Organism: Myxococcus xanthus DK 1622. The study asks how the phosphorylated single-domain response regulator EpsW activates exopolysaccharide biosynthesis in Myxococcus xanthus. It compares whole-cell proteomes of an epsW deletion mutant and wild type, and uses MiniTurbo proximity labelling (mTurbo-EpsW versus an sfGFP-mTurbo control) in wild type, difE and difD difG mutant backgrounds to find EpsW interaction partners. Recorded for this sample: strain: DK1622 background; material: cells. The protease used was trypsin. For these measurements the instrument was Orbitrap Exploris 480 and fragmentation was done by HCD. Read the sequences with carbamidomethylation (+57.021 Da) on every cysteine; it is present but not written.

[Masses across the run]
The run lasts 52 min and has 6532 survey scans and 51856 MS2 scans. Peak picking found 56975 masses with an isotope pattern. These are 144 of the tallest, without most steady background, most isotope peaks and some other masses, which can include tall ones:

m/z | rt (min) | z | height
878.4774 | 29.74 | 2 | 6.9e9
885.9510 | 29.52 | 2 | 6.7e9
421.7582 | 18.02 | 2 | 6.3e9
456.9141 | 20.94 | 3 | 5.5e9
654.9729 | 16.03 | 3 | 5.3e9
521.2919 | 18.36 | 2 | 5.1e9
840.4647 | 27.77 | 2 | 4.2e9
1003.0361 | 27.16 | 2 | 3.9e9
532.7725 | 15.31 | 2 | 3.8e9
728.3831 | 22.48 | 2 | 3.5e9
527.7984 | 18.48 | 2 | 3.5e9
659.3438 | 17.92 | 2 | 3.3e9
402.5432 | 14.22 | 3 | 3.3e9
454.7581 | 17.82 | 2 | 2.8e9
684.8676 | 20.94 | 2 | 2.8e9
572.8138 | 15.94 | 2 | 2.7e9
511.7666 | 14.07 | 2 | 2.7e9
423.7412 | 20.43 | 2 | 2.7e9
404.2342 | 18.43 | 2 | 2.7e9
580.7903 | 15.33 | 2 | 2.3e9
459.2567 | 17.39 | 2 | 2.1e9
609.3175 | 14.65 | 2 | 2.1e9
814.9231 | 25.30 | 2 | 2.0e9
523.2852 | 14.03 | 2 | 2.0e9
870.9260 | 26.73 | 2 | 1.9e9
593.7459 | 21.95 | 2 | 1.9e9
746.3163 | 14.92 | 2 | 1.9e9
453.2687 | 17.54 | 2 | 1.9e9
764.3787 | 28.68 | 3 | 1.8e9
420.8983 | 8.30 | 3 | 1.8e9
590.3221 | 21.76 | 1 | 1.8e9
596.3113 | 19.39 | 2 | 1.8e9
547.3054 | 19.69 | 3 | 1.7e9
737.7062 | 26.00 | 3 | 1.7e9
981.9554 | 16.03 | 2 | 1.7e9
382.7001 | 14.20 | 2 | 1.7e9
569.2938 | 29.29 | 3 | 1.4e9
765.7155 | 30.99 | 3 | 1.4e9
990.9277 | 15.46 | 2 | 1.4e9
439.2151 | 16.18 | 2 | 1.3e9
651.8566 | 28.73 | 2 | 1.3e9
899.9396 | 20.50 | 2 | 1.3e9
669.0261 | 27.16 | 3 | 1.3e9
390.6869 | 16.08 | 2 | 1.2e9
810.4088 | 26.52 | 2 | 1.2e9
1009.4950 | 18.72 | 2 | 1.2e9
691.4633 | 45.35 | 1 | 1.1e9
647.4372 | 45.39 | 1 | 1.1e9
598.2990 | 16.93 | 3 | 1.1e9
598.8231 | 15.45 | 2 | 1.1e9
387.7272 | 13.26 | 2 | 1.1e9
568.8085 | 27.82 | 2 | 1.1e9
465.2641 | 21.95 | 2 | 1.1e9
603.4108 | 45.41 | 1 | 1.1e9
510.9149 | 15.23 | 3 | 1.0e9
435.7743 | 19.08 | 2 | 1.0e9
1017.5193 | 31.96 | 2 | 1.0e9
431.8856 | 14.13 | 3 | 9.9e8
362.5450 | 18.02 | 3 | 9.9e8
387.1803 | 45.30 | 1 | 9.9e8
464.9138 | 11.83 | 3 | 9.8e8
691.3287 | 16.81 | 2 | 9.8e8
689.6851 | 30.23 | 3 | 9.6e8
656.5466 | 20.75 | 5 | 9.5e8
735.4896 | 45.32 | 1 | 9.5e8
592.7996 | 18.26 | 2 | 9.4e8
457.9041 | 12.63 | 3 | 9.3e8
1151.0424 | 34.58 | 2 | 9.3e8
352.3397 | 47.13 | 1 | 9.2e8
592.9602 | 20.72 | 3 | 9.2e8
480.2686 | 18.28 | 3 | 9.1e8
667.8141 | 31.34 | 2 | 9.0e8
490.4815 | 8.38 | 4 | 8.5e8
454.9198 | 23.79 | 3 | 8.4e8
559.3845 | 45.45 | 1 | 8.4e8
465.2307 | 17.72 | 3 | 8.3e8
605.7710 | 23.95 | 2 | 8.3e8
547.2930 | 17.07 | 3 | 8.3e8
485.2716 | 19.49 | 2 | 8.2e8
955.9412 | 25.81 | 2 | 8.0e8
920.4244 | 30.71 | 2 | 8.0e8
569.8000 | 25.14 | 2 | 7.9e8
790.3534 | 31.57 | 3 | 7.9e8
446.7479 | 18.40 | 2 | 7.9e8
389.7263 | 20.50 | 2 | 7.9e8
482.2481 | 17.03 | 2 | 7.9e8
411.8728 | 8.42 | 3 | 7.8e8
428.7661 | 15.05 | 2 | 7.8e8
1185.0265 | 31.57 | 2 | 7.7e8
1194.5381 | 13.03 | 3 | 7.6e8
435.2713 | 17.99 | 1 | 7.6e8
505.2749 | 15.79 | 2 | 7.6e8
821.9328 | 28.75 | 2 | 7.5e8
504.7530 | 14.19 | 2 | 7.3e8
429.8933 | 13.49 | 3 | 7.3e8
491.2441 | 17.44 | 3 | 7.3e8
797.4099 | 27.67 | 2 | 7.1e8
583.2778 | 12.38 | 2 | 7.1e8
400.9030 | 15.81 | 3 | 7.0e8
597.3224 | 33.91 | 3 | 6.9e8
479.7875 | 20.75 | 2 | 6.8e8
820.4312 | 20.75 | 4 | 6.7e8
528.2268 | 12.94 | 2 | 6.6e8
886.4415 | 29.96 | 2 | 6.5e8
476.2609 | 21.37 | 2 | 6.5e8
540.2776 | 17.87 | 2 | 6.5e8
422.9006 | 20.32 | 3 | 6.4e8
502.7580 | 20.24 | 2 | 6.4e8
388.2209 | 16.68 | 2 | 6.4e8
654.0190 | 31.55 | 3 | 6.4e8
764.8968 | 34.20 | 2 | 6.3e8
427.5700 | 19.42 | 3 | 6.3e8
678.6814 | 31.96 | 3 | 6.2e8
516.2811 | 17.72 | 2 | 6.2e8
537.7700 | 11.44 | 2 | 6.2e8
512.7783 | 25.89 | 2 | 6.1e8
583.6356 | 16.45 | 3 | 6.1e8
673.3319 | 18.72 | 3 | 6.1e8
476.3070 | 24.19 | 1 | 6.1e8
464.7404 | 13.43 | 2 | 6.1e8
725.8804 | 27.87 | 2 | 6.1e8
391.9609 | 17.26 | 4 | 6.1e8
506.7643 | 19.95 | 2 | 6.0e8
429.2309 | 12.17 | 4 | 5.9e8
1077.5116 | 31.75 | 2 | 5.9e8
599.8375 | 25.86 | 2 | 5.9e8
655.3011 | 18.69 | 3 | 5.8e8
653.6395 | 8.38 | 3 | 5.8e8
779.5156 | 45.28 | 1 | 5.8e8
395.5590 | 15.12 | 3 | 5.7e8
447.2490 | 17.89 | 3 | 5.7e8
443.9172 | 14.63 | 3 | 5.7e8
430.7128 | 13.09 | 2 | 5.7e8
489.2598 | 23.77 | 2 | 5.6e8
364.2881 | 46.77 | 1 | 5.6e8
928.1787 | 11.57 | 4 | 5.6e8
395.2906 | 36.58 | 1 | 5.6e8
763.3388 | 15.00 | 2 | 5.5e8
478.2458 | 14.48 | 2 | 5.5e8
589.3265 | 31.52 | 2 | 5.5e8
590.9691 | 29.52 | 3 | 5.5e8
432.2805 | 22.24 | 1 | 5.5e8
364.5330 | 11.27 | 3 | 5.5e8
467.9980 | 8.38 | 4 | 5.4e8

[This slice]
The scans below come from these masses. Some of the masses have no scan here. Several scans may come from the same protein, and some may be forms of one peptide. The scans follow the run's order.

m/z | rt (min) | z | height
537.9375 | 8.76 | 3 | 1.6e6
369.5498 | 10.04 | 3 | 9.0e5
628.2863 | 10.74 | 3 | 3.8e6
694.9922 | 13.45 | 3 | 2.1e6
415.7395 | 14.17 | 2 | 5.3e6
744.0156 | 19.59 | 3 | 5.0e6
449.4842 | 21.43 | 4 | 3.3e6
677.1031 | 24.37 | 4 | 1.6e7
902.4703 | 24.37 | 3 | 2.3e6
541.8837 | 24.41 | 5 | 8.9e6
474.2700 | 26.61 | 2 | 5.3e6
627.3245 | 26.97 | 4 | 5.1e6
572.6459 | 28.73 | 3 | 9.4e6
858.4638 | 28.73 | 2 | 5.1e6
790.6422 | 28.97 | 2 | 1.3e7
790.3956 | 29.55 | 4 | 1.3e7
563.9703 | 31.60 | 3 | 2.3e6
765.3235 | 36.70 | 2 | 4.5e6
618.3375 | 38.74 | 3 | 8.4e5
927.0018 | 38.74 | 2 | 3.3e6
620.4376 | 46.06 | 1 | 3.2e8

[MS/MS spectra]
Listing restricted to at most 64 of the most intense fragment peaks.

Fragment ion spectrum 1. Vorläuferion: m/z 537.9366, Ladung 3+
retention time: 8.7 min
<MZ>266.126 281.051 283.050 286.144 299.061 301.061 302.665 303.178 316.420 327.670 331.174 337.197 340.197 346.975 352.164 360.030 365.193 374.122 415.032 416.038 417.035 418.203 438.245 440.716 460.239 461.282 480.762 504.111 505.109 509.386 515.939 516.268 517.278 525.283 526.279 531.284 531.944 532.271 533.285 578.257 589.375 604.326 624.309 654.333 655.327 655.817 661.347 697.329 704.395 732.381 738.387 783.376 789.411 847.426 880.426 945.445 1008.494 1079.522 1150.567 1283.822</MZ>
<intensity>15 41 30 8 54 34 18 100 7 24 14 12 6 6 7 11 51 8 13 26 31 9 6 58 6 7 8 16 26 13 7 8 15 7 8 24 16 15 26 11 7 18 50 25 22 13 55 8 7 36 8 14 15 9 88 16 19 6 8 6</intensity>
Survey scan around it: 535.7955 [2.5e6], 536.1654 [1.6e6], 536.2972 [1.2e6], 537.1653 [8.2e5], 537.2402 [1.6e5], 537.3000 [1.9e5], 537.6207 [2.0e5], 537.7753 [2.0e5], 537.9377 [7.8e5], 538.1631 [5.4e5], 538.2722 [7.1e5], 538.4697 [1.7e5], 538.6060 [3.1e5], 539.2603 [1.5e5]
Peptide call: HAGVPAAGAPEHVDQR
Estimated probability: 99%
Alternative assignments: -
Protein: Methylenetetrahydrofolate--tRNA-(uracil-5-)-methyltransferase TrmFO (trmFO, Q9S449)
Peak assignments:
ion	m/z
b3+	266.126
b7++	302.665
y2+	303.178
y5++	327.670
b8++	331.174
a4+	337.197
int(HVD)	352.164
b4+	365.193
y3+	418.203
y7++	440.716
y4+	517.278
precursor-H2O+++	531.944
precursor-NH3+++	532.271
b6+	533.285
int(PEHVD)	578.257
b7+	604.326
y12++	624.309
y5+	654.333
b14++	655.327
b8+	661.347
b9+	732.381
y6+	783.376
y7+	880.426
y9+	1008.494
y10+	1079.522
y11+	1150.567

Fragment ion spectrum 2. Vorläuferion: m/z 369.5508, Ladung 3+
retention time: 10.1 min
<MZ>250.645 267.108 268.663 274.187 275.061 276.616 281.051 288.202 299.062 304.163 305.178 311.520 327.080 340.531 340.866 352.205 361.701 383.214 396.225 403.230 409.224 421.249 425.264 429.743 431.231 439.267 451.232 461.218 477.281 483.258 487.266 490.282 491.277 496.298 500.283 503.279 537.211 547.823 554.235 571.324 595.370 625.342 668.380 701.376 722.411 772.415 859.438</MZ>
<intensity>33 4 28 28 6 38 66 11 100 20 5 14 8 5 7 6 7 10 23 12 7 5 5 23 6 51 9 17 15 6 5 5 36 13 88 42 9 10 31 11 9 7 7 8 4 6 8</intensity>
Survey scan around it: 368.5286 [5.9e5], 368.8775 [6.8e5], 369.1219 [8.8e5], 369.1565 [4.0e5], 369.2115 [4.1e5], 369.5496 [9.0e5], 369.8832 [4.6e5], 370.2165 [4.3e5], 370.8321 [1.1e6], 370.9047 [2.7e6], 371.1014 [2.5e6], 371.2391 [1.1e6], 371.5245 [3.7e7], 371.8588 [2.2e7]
Peptide call: AKAPAPAPEVR
Estimated probability: 90%
Alternative assignments: -
Protein: Uncharacterized protein (MXAN_3701, Q1D636)
Peak assignments:
ion	m/z
y4++	250.645
b6++	268.663
y2+	274.187
y3+	403.230
b5+	439.267
y4-NH3+	483.258
y4+	500.283
y5+	571.324

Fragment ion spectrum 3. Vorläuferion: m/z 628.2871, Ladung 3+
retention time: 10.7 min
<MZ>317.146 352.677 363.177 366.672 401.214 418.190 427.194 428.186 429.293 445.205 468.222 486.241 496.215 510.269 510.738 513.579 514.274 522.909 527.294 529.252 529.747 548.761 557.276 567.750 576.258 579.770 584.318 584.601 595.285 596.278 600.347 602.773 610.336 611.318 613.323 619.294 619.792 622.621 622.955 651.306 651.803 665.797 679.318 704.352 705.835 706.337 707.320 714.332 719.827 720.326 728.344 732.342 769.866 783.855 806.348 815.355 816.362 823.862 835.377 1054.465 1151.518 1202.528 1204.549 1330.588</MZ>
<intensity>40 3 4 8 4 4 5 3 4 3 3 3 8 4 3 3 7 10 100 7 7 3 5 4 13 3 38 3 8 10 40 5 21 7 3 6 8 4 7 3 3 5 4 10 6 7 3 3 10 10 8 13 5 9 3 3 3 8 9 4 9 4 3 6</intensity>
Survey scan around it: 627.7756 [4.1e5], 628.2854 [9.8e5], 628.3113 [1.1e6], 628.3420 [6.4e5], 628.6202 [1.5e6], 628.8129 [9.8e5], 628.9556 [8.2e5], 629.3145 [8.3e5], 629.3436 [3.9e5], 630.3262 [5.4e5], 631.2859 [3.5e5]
Peptide call: HVTGEAHPPDYPHQPSN
Estimated probability: 99%
Alternative assignments: -
Protein: Methylenetetrahydrofolate--tRNA-(uracil-5-)-methyltransferase TrmFO (trmFO, Q9S449)
Peak assignments:
ion	m/z
y3+	317.146
int(PHQ)	363.177
b7++	366.672
y4-H2O+	427.194
y4-NH3+	428.186
y4+	445.205
y10-NH3++	567.750
y10++	576.258
b6+	595.285
b11++	602.773
precursor-NH3+++	622.621
precursor-NH3+++ isotope	622.955
b12++	651.306
b12++ isotope	651.803
y6+	679.318
a7+	704.352
int(PPDYPH)	707.320
b7-H2O+	714.332
b13++	719.827
b13++ isotope	720.326
b7+	732.342
b14++	783.855
y15-NH3++	815.355
y15++	823.862
y9+	1054.465
y10+	1151.518
b11+	1204.549

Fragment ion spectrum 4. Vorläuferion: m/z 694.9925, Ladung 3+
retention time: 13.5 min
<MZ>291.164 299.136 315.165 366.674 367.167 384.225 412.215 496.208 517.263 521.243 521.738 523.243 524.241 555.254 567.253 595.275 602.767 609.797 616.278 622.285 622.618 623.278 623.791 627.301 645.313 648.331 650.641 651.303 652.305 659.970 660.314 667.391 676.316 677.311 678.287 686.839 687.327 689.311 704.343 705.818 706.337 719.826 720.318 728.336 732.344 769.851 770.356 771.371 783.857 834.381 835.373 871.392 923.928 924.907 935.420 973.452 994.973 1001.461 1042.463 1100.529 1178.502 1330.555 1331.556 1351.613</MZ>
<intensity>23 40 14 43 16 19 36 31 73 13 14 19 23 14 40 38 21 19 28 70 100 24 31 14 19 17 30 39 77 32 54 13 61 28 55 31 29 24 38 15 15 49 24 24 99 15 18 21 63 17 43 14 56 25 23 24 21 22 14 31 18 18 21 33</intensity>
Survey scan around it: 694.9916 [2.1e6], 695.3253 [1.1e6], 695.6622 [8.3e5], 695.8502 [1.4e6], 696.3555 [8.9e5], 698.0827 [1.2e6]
Compared with scan 3, the neutral mass is about 200.12 Da heavier. The peaks in common include scan 3's b6+, b7+, b7++, b11++, b12++, b13++ and b14++. Shifted by that mass, divided by the ion's charge: that scan's y3+ to 517.263 (y5+ here), y4+ to 645.313 (y6+ here), y10+ to 1351.613 (y12+ here), y10++ to 676.316 (y12++ here), y15++ to 923.928 (y17++ here).
Peptide call: HVTGEAHPPDYPHQPSNIS
Estimated probability: 99%
Alternative assignments: -
Protein: Methylenetetrahydrofolate--tRNA-(uracil-5-)-methyltransferase TrmFO (trmFO, Q9S449)
Peak assignments:
ion	m/z
int(PSN)	299.136
y3-H2O+	315.165
b7++	366.674
y5+	517.263
b10++	521.243
b5+	524.241
b6+	595.275
b11++	602.767
y17+++	616.278
y6-H2O+	627.301
y6+	645.313
b12++	651.303
y12++	676.316
precursor-NH3+++	689.311
a7+	704.343
b13++	719.826
b7+	732.344
y14-H2O++	771.371
b14++	783.857
y17++	923.928
y18++	973.452
y12+	1351.613

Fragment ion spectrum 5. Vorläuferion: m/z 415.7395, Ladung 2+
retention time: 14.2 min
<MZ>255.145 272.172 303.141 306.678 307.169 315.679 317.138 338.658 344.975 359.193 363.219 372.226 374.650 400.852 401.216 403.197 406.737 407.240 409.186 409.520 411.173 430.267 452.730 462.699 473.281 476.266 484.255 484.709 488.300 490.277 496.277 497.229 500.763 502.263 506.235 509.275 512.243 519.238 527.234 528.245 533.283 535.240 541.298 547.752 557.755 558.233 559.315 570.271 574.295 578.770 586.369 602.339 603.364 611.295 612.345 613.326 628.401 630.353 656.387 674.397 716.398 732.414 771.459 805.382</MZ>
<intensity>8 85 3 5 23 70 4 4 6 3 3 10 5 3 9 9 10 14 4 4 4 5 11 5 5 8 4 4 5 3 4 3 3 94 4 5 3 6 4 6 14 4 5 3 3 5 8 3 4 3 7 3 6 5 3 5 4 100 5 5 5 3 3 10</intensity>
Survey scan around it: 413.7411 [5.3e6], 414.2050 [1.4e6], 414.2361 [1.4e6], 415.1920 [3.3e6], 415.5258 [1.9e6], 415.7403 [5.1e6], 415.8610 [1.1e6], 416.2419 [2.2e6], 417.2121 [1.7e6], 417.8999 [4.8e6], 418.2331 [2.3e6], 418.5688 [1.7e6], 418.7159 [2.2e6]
Peptide call: SLKTEPR
Estimated probability: 99%
Alternative assignments: -
Protein: Methylenetetrahydrofolate--tRNA-(uracil-5-)-methyltransferase TrmFO (trmFO, Q9S449)
Peak assignments:
ion	m/z
y2-NH3+	255.145
y2+	272.172
y5-H2O++	306.678
y5-NH3++	307.169
y5++	315.679
int(KTE)	359.193
y6-H2O++	363.219
y6++	372.226
y3+	401.216
precursor-H2O++	406.737
b4+	430.267
y4-H2O+	484.255
y4+	502.263
b5-H2O+	541.298
b5+	559.315
y5-H2O+	612.345
y5-NH3+	613.326
y5+	630.353

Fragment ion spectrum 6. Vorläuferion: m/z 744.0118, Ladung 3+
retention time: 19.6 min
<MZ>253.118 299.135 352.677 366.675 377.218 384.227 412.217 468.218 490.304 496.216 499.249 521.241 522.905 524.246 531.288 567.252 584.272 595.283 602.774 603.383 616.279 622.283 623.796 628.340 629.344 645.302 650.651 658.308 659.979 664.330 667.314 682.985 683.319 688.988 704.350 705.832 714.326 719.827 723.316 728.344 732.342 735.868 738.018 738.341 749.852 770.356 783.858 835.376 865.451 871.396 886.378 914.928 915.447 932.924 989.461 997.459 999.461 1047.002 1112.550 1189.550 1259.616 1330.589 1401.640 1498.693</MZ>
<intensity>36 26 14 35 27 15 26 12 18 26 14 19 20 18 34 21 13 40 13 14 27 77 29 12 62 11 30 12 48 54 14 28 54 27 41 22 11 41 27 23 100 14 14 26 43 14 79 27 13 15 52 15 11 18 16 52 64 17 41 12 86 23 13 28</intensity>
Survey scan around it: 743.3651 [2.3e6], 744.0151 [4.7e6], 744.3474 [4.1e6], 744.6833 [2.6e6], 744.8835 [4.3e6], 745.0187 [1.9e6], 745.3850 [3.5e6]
Against scan 4, the neutral mass is about 147.06 Da heavier. Shared peaks include scan 4's b5+, b6+, b7+, b7++, b10++, b11++, b13++ and b14++. Moved by the same mass, divided by the ion's charge: that scan's y5+ to 664.330 (y6+ here), y12+ to 1498.693 (y13+ here), y12++ to 749.852 (y13++ here), y17++ to 997.459 (y18++ here).
Peptide call: HVTGEAHPPDYPHQPSNISF
Estimated probability: 99%
Alternative assignments: -
Protein: Methylenetetrahydrofolate--tRNA-(uracil-5-)-methyltransferase TrmFO (trmFO, Q9S449)
Peak assignments:
ion	m/z
y2+	253.118
int(PSN)	299.135
b7++	366.675
int(PSNI)	412.217
int(PSNIS)	499.249
b10++	521.241
b5+	524.246
b6+	595.283
b11++	602.774
y6+	664.330
a7+	704.350
b7-H2O+	714.326
b13++	719.827
b7+	732.342
precursor-H2O+++	738.018
precursor-NH3+++	738.341
y13++	749.852
b14++	783.858
b17++	932.924
b18++	989.461
y18++	997.459
y12+	1401.640
y13+	1498.693

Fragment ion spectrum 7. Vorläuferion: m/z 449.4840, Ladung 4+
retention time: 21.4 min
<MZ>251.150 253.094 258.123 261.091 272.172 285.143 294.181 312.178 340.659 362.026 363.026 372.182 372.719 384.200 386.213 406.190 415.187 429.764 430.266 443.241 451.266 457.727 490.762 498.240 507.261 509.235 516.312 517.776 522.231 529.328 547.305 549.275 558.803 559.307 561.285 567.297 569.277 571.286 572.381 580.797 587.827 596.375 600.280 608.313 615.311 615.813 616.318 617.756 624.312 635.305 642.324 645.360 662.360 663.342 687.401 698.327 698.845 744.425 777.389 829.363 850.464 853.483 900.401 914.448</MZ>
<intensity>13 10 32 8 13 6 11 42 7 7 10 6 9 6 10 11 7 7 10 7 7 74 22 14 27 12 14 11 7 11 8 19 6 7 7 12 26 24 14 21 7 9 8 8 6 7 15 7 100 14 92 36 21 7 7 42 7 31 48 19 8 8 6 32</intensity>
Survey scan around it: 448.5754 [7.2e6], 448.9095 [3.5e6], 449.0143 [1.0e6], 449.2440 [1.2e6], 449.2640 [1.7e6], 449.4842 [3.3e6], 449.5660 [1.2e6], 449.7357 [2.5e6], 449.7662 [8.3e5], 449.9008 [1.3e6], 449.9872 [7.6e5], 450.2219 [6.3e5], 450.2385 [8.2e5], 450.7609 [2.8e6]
Peptide call: LTGKPVVEAAMEAADHR
Estimated probability: 99%
Alternative assignments: -
Protein: Uncharacterized protein (MXAN_3701, Q1D636)
Peak assignments:
ion	m/z
y5++	285.143
y2+	312.178
y6-H2O++	340.659
y7++	415.187
y4+	498.240
y16+++	561.285
y5+	569.277
b6+	596.375
y11++	600.280
y6+	698.327
y7+	829.363
y8+	900.401

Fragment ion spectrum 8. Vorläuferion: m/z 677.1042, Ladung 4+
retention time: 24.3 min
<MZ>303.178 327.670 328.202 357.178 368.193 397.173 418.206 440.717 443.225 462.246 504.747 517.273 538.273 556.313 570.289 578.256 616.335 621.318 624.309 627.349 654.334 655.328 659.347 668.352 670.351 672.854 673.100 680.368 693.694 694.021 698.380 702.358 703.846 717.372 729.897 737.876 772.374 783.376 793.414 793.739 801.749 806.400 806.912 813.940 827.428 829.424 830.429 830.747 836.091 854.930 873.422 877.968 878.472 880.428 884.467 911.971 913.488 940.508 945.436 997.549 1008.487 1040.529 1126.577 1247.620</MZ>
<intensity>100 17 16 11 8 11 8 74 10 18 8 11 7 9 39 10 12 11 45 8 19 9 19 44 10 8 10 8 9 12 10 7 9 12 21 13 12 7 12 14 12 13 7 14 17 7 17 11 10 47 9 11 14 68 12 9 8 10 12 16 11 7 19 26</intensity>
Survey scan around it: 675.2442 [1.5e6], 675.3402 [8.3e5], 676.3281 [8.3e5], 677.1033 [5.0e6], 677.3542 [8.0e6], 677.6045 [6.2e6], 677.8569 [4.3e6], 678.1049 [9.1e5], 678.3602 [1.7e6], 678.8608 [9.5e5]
Relative to scan 1, this peptide measures about 1093.60 Da heavier. The peaks in common include scan 1's y4+, y5+, y5++, y6+, y7+, y7++, y9+ and y12++. Moved by the same mass, divided by the ion's charge: scan 1's b8++ to 877.968 (b18++ here).
Peptide call: AKQDLAAWLPHAGVPAAGAPEHVDQR
Estimated probability: 99%
Alternative assignments: -
Protein: Methylenetetrahydrofolate--tRNA-(uracil-5-)-methyltransferase TrmFO (trmFO, Q9S449)
Peak assignments:
ion	m/z
y2+	303.178
y5++	327.670
b3+	328.202
int(QDL)	357.178
int(PAAGA)	368.193
y3+	418.206
y7++	440.717
b4+	443.225
int(PHAGV)	462.246
y9++	504.747
y4+	517.273
b5+	556.313
y17+++	570.289
int(PEHVD)	578.256
b11++	616.335
y12++	624.309
b6+	627.349
y5+	654.334
y25++++	659.347
precursor-NH3++++	672.854
precursor-NH3++++ isotope	673.100
b13++	680.368
y20+++	693.694
b7+	698.380
y14++	702.358
y21+++	717.372
b14++	729.897
y15++	737.876
y6+	783.376
y23+++	793.414
b24+++	801.749
y16++	806.400
b16++	813.940
y24+++	836.091
y17++	854.930
b18++	877.968
b18++ isotope	878.472
y7+	880.428
b8+	884.467
b19++	913.488
b9+	997.549
y9+	1008.487
y12+	1247.620

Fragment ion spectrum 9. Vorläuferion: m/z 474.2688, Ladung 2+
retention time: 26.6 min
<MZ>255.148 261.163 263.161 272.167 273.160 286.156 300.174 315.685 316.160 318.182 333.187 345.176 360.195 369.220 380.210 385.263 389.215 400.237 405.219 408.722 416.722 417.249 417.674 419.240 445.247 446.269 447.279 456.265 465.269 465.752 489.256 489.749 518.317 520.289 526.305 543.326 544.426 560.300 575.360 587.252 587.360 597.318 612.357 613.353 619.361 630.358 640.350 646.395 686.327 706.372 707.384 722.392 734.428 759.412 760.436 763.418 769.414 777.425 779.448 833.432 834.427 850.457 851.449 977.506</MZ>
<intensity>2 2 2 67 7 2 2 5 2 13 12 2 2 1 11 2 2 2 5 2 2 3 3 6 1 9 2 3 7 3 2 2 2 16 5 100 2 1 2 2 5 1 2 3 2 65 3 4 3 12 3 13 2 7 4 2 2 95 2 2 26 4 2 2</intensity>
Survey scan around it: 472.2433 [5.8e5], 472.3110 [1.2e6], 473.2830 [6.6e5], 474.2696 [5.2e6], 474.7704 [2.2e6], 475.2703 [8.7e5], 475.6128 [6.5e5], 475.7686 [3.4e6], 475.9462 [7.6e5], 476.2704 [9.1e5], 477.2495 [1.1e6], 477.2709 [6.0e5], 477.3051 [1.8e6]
Peptide call: GIFSPLTGR
Estimated probability: 99%
Alternative assignments: -
Protein: Methylenetetrahydrofolate--tRNA-(uracil-5-)-methyltransferase TrmFO (trmFO, Q9S449)
Peak assignments:
ion	m/z
int(IF)	261.163
y5-H2O++	263.161
y5++	272.167
b3-H2O+	300.174
y6++	315.685
y3-NH3+	316.160
b3+	318.182
y3+	333.187
y7-H2O++	380.210
y7++	389.215
b4+	405.219
int(IFSP)	445.247
y4+	446.269
precursor-H2O++	465.269
precursor-NH3++	465.752
y5-NH3+	526.305
y5+	543.326
y6-H2O+	612.357
y6+	630.358
y7-H2O+	759.412
y7+	777.425

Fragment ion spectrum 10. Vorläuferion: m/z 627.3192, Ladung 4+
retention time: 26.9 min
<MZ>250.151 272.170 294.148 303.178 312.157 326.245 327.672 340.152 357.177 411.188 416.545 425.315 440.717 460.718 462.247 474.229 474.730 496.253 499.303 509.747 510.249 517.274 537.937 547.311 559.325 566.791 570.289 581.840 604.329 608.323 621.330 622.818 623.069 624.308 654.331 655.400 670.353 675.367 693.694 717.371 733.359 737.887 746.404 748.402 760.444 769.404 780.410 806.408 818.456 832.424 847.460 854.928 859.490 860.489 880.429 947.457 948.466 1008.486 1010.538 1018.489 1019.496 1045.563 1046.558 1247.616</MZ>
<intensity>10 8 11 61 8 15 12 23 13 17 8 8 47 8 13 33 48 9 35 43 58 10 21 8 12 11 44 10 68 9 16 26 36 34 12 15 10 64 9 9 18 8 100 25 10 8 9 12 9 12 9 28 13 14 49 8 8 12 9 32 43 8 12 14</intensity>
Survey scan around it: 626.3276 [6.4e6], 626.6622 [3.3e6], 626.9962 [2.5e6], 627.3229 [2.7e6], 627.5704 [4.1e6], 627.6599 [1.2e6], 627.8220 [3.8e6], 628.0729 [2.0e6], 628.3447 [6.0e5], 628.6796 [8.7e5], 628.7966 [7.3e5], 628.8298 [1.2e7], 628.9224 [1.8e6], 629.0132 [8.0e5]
Relative to scan 8, the neutral mass is about 199.14 Da lighter. Shared peaks include that scan's y12+, y12++, y15++, y16++, y17++, y17+++, y20+++ and y21+++. Moved by the same mass: that scan's b5+ to 357.177 (b3+ here).
Peptide call: QDLAAWLPHAGVPAAGAPEHVDQR
Estimated probability: 90%
Alternative assignments: -
Protein: Methylenetetrahydrofolate--tRNA-(uracil-5-)-methyltransferase TrmFO (trmFO, Q9S449)
Peak assignments:
ion	m/z
y7+++	294.148
y2+	303.178
y5++	327.672
b3-NH3+	340.152
b3+	357.177
b4-NH3+	411.188
y12+++	416.545
y7++	440.717
int(PHAGV)	462.247
y4+	517.274
y16+++	537.937
y17+++	570.289
b12-H2O++	621.330
precursor-H2O++++	622.818
precursor-NH3++++	623.069
y12++	624.308
y5+	654.331
b13-NH3++	670.353
y20+++	693.694
y21+++	717.371
y15++	737.887
b16-H2O++	769.404
b7-H2O+	780.410
y16++	806.408
y17++	854.928
y7+	880.429
y9+	1008.486
y12+	1247.616

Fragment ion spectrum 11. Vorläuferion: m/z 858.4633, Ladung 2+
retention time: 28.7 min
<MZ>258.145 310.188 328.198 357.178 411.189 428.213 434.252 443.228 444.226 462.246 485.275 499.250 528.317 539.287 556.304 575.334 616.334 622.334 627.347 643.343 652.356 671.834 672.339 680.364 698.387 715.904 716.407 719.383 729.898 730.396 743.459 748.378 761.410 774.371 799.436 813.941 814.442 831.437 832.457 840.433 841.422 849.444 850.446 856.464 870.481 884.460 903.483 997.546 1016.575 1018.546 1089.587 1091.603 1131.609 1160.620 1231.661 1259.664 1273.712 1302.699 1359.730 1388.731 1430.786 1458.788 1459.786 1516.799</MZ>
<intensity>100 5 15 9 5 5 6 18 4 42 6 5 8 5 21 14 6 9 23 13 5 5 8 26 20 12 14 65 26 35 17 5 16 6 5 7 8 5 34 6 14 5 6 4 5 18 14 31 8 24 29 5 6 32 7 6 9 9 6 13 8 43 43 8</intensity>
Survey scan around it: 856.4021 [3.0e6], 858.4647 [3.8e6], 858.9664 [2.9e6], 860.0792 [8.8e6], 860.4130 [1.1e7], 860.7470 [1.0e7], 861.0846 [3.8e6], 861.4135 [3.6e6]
Compared with scan 8, this peptide measures about 989.48 Da lighter. The peaks in common include that scan's b6+, b7+, b8+, b9+, b11++, b13++, b14++ and b16++. Shifted by that mass: that scan's y12+ to 258.145 (y3+ here).
Peptide call: AKQDLAAWLPHAGVPAA
Estimated probability: 99%
Alternative assignments: -
Protein: Methylenetetrahydrofolate--tRNA-(uracil-5-)-methyltransferase TrmFO (trmFO, Q9S449)
Peak assignments:
ion	m/z
y3+	258.145
b3-H2O+	310.188
b3+	328.198
int(QDL)	357.178
int(QDLA)	428.213
b4+	443.228
int(PHAGV)	462.246
y6+	485.275
a5+	528.317
b5-NH3+	539.287
b5+	556.304
b11++	616.334
y7+	622.334
b6+	627.347
b12-NH3++	643.343
b13++	680.364
b7+	698.387
y8+	719.383
b14++	729.898
b14++ isotope	730.396
b16++	813.941
y16-NH3++	814.442
y9+	832.457
a8+	856.464
b8+	884.460
b9+	997.546
y10+	1018.546
y11+	1089.587
y12+	1160.620
b11+	1231.661
y13+	1273.712
b12+	1302.699
b13+	1359.730
y14+	1388.731
a14+	1430.786
b14+	1458.788
b14+ isotope	1459.786
y15+	1516.799

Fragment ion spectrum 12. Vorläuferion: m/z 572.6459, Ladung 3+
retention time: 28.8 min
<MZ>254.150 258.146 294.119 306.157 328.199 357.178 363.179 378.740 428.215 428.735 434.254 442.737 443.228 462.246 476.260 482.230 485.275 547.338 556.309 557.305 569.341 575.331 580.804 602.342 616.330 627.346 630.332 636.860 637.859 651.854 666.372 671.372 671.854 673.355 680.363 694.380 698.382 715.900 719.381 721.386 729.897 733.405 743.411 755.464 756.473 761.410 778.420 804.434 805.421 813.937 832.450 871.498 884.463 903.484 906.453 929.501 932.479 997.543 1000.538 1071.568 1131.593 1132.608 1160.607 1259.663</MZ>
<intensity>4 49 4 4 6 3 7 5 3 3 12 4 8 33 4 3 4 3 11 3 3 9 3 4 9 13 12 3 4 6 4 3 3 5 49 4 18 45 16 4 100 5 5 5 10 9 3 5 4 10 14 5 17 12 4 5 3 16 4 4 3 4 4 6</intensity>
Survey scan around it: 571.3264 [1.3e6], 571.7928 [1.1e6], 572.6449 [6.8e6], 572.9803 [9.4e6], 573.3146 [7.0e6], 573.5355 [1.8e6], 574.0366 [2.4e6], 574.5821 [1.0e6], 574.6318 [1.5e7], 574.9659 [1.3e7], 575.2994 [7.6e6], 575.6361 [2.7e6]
The same neutral mass as scan 11, in a different charge state and at about the same time. Recurring here: that scan's b11++, b13++, b14++, b16++, y3+, y6+, y8+ and y12+.
Peptide call: AKQDLAAWLPHAGVPAA
Estimated probability: 99%
Alternative assignments: -
Protein: Methylenetetrahydrofolate--tRNA-(uracil-5-)-methyltransferase TrmFO (trmFO, Q9S449)
Peak assignments:
ion	m/z
int(GVP)	254.150
y3+	258.146
int(PHA)	306.157
b3+	328.199
int(QDL)	357.178
int(PHAG)	363.179
int(QDLA)	428.215
b8++	442.737
b4+	443.228
int(PHAGV)	462.246
y6+	485.275
b5+	556.309
y12++	580.804
b11++	616.330
b6+	627.346
b12++	651.854
b13-NH3++	671.854
b13++	680.363
b7+	698.382
y8+	719.381
b14-NH3++	721.386
b14++	729.897
b15++	778.420
b16-NH3++	805.421
b16++	813.937
b8+	884.463
b9+	997.543
y12+	1160.607

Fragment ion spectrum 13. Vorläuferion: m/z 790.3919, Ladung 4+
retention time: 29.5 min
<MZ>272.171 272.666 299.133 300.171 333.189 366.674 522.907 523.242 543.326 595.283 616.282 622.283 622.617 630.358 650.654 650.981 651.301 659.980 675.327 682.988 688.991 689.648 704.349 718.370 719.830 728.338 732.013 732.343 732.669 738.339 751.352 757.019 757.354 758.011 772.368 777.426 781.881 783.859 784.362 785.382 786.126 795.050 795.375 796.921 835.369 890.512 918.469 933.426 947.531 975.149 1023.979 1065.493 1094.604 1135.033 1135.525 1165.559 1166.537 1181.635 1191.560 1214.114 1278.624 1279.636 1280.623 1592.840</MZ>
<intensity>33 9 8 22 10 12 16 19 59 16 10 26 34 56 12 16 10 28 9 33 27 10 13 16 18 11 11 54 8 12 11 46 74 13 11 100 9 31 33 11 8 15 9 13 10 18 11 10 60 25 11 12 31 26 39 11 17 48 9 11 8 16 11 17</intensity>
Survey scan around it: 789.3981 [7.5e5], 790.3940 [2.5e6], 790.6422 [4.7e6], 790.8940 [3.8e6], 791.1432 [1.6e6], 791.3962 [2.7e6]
Compared with scan 6, this peptide measures about 928.52 Da heavier. Recurring here: that scan's b6+, b7+, b7++, b13++ and b14++. Moved by the same mass, divided by the ion's charge: that scan's y2+ to 1181.635 (y11+ here), y6+ to 1592.840 (y15+ here), y13++ to 1214.114 (y22++ here).
Peptide call: HVTGEAHPPDYPHQPSNISFGIFSPLTGR
Estimated probability: 99%
Alternative assignments: -
Protein: Methylenetetrahydrofolate--tRNA-(uracil-5-)-methyltransferase TrmFO (trmFO, Q9S449)
Peak assignments:
ion	m/z
int(PSN)	299.133
y3+	333.189
b7++	366.674
b14+++	522.907
b14+++ isotope	523.242
y5+	543.326
b6+	595.283
b17+++	622.283
b17+++ isotope	622.617
y6+	630.358
b12++	651.301
b18+++	659.980
b19+++	688.991
a7+	704.349
b13++	719.830
b7+	732.343
b21+++	757.019
b21+++ isotope	757.354
y7+	777.426
b14++	783.859
b14++ isotope	784.362
precursor-NH3++++	786.126
y15++	796.921
y8+	890.512
y9+	947.531
b19-H2O++	1023.979
y10+	1094.604
b21++	1135.033
b21++ isotope	1135.525
y11+	1181.635
b22++	1191.560
y22++	1214.114
y15+	1592.840

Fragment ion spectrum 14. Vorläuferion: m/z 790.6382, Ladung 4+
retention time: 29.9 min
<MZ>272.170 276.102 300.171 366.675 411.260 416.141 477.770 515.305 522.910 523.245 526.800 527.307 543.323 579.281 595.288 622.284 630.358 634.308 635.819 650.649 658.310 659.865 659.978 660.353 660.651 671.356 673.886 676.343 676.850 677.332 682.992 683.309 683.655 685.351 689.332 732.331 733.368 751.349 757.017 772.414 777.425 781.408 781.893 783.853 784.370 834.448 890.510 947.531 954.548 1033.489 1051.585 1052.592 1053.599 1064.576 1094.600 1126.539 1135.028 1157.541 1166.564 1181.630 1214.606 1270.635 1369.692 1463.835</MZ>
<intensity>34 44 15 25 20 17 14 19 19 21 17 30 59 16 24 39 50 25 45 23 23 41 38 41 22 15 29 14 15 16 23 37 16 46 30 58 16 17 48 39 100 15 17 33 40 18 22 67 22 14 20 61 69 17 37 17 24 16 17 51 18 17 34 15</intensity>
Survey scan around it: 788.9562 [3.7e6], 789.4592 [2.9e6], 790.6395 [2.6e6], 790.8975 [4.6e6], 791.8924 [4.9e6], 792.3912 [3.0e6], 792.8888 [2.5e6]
Against scan 13, this peptide measures about 0.99 Da heavier. The peaks in common include scan 13's b14+++, y5+, y6+, y7+, y8+, y9+, y10+ and y11+. Shifted by that mass, divided by the ion's charge: that scan's y22++ to 1214.606.
Peptide call: HVTGEAHPPDYPHQPSN(deam)ISFGIFSPLTGR
Estimated probability: 80%
Alternative assignments: HVTGEAHPPDYPHQPSNISFGIFSPLTGR as its M+1 isotope, probability 5%
Protein: Methylenetetrahydrofolate--tRNA-(uracil-5-)-methyltransferase TrmFO (trmFO, Q9S449)
Peak assignments (best match):
ion	m/z
y5++	272.170
b7++	366.675
b14+++	522.910
b14+++ isotope	523.245
y5+	543.323
b6+	595.288
y6+	630.358
b7+	732.331
y7+	777.425
b14++	783.853
y8+	890.510
y9+	947.531
b19++	1033.489
y10+	1094.600
y21-NH3++	1157.541
y11+	1181.630
y22++	1214.606

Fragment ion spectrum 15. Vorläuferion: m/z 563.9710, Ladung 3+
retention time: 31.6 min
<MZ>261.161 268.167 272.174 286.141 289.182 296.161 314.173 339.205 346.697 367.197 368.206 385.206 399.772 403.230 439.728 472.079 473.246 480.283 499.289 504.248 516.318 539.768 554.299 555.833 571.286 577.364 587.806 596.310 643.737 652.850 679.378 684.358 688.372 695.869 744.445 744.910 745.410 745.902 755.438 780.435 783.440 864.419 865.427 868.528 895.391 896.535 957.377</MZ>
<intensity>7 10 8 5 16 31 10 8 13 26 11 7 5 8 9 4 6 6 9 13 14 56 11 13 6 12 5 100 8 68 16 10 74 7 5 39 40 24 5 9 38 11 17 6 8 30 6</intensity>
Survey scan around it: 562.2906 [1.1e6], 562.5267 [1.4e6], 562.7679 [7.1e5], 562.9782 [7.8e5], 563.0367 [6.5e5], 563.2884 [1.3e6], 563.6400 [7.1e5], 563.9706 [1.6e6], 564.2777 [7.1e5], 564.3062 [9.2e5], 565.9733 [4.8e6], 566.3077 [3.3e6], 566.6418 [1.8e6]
Peptide call: EALALLAEADDFRVR as its M+1 isotope
Estimated probability: 99%
Alternative assignments: -
Protein: Uncharacterized protein (MXAN_3701, Q1D636)
Peak assignments:
ion	m/z
y4++	289.182
b3-H2O+	296.161
b3+	314.173
y5++	346.697
b4-H2O+	367.197
b4+	385.206
y7++	439.728
b5-H2O+	480.283
y8++	504.248
y9++	539.768
y4+	577.364
y10-NH3++	587.806
y10++	596.310
y11++	652.850
y12++	688.372
y13++	744.910
y13++ isotope	745.410
y14++	780.435

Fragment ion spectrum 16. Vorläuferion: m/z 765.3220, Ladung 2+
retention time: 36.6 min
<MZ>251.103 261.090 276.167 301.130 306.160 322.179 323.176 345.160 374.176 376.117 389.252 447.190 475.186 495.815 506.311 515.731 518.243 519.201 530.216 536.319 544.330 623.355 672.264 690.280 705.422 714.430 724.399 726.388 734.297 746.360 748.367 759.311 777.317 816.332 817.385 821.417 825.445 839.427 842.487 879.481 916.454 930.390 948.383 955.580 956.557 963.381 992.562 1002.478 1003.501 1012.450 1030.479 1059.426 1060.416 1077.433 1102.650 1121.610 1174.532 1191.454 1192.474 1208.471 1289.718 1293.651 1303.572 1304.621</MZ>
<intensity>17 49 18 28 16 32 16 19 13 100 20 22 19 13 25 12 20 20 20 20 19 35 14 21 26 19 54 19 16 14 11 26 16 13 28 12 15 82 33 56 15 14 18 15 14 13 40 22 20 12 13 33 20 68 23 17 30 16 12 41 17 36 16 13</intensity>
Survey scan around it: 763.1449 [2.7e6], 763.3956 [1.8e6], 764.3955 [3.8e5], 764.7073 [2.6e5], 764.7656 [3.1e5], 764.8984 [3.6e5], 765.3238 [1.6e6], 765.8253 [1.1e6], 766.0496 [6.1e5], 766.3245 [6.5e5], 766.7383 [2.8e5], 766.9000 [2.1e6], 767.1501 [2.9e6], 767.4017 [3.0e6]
Peptide call: MEDVGGTSWNMVGF
Estimated probability: 99%
Alternative assignments: -
Protein: Methylenetetrahydrofolate--tRNA-(uracil-5-)-methyltransferase TrmFO (trmFO, Q9S449)
Peak assignments:
ion	m/z
b2+	261.090
y3+	322.179
int(NMV)	345.160
b3+	376.117
a4+	447.190
b4+	475.186
int(SWNM)	519.201
b7-H2O+	672.264
b7+	690.280
b8+	777.317
b9+	963.381
b10-H2O+	1059.426
b10-NH3+	1060.416
b10+	1077.433
b11-NH3+	1191.454
b11+	1208.471

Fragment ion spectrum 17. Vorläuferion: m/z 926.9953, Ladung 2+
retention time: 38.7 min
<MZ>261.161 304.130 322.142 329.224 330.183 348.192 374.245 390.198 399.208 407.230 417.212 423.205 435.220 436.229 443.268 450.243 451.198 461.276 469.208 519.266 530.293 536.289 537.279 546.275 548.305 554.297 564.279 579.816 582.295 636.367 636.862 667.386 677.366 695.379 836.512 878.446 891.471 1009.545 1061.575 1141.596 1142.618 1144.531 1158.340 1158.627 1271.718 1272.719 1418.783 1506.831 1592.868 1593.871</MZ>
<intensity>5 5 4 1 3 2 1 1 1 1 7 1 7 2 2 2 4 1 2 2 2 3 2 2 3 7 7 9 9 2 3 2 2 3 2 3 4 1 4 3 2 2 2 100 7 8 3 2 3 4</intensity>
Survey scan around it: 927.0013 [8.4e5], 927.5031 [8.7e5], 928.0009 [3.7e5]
Peptide call: IFSSFIPGLQQAEFLR
Estimated probability: 90%
Alternative assignments: -
Protein: Methylenetetrahydrofolate--tRNA-(uracil-5-)-methyltransferase TrmFO (trmFO, Q9S449)
Peak assignments:
ion	m/z
b2+	261.161
int(FSS-H2O)	304.130
int(FSS)	322.142
b3-H2O+	330.183
b3+	348.192
a4+	407.230
b4-H2O+	417.212
b4+	435.220
int(FSSF)	469.208
a5+	554.297
b5-H2O+	564.279
y10++	579.816
b5+	582.295
y11++	636.367
a6+	667.386
b6-H2O+	677.366
b6+	695.379
y7+	891.471
y9+	1061.575
y10-NH3+	1141.596
y10+	1158.627
y11+	1271.718
y11+ isotope	1272.719
y12+	1418.783
y14+	1592.868
y14+ isotope	1593.871

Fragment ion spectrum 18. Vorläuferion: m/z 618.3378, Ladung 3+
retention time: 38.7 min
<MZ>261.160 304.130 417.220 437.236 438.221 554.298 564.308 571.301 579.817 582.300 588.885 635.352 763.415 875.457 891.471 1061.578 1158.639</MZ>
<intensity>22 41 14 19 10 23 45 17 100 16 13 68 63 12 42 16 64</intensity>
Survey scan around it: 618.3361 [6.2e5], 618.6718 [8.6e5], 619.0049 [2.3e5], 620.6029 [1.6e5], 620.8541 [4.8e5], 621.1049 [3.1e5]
Same neutral mass as scan 17, in a different charge state and at about the same time. The peaks in common include scan 17's b2+, b5+, y7+, y9+, y10+ and y10++.
Peptide call: IFSSFIPGLQQAEFLR
Estimated probability: 99%
Alternative assignments: -
Protein: Methylenetetrahydrofolate--tRNA-(uracil-5-)-methyltransferase TrmFO (trmFO, Q9S449)
Peak assignments:
ion	m/z
b2+	261.160
b4-H2O+	417.220
y7-H2O++	437.236
a5+	554.298
y4+	564.308
y10-NH3++	571.301
y10++	579.817
b5+	582.300
y5+	635.352
y6+	763.415
y7+	891.471
y9+	1061.578
y10+	1158.639

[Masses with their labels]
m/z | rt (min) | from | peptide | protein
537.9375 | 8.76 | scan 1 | HAGVPAAGAPEHVDQR | trmFO
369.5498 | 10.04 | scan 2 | AKAPAPAPEVR | Uncharacterized protein (Q1D636)
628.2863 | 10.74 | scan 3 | HVTGEAHPPDYPHQPSN | trmFO
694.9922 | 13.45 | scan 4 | HVTGEAHPPDYPHQPSNIS | trmFO
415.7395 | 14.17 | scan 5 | SLKTEPR | trmFO
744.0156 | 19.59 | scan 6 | HVTGEAHPPDYPHQPSNISF | trmFO
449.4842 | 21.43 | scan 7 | LTGKPVVEAAMEAADHR | Uncharacterized protein (Q1D636)
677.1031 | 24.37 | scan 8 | AKQDLAAWLPHAGVPAAGAPEHVDQR | trmFO
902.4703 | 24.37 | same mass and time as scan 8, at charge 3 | AKQDLAAWLPHAGVPAAGAPEHVDQR | trmFO
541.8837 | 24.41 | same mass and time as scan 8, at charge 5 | AKQDLAAWLPHAGVPAAGAPEHVDQR | trmFO
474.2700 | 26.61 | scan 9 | GIFSPLTGR | trmFO
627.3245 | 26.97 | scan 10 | QDLAAWLPHAGVPAAGAPEHVDQR | trmFO
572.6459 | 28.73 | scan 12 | AKQDLAAWLPHAGVPAA | trmFO
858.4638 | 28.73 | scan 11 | AKQDLAAWLPHAGVPAA | trmFO
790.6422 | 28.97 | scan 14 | HVTGEAHPPDYPHQPSN(deam)ISFGIFSPLTGR (modification uncertain) | trmFO
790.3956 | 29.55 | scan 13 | HVTGEAHPPDYPHQPSNISFGIFSPLTGR | trmFO
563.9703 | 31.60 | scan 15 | EALALLAEADDFRVR as its M+1 isotope | Uncharacterized protein (Q1D636)
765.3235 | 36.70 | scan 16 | MEDVGGTSWNMVGF | trmFO
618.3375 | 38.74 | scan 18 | IFSSFIPGLQQAEFLR | trmFO
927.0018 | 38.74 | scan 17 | IFSSFIPGLQQAEFLR | trmFO
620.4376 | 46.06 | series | probably an ethoxylated polymer, in a series 44.026 Da apart in neutral mass | -

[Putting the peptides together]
- Scans 1, 3, 4, 5, 6, 8, 9, 10, 11, 12, 13, 14, 16, 17 and 18: 12 peptides of Methylenetetrahydrofolate--tRNA-(uracil-5-)-methyltransferase TrmFO (trmFO, Q9S449). These scans cover residues 270-283, 295-310, 331-337, 388-416 and 430-455 of its 457 residues.
- Scans 2, 7 and 15: 3 peptides of Uncharacterized protein (MXAN_3701, Q1D636). These scans cover residues 162-187 and 335-351 of its 534 residues.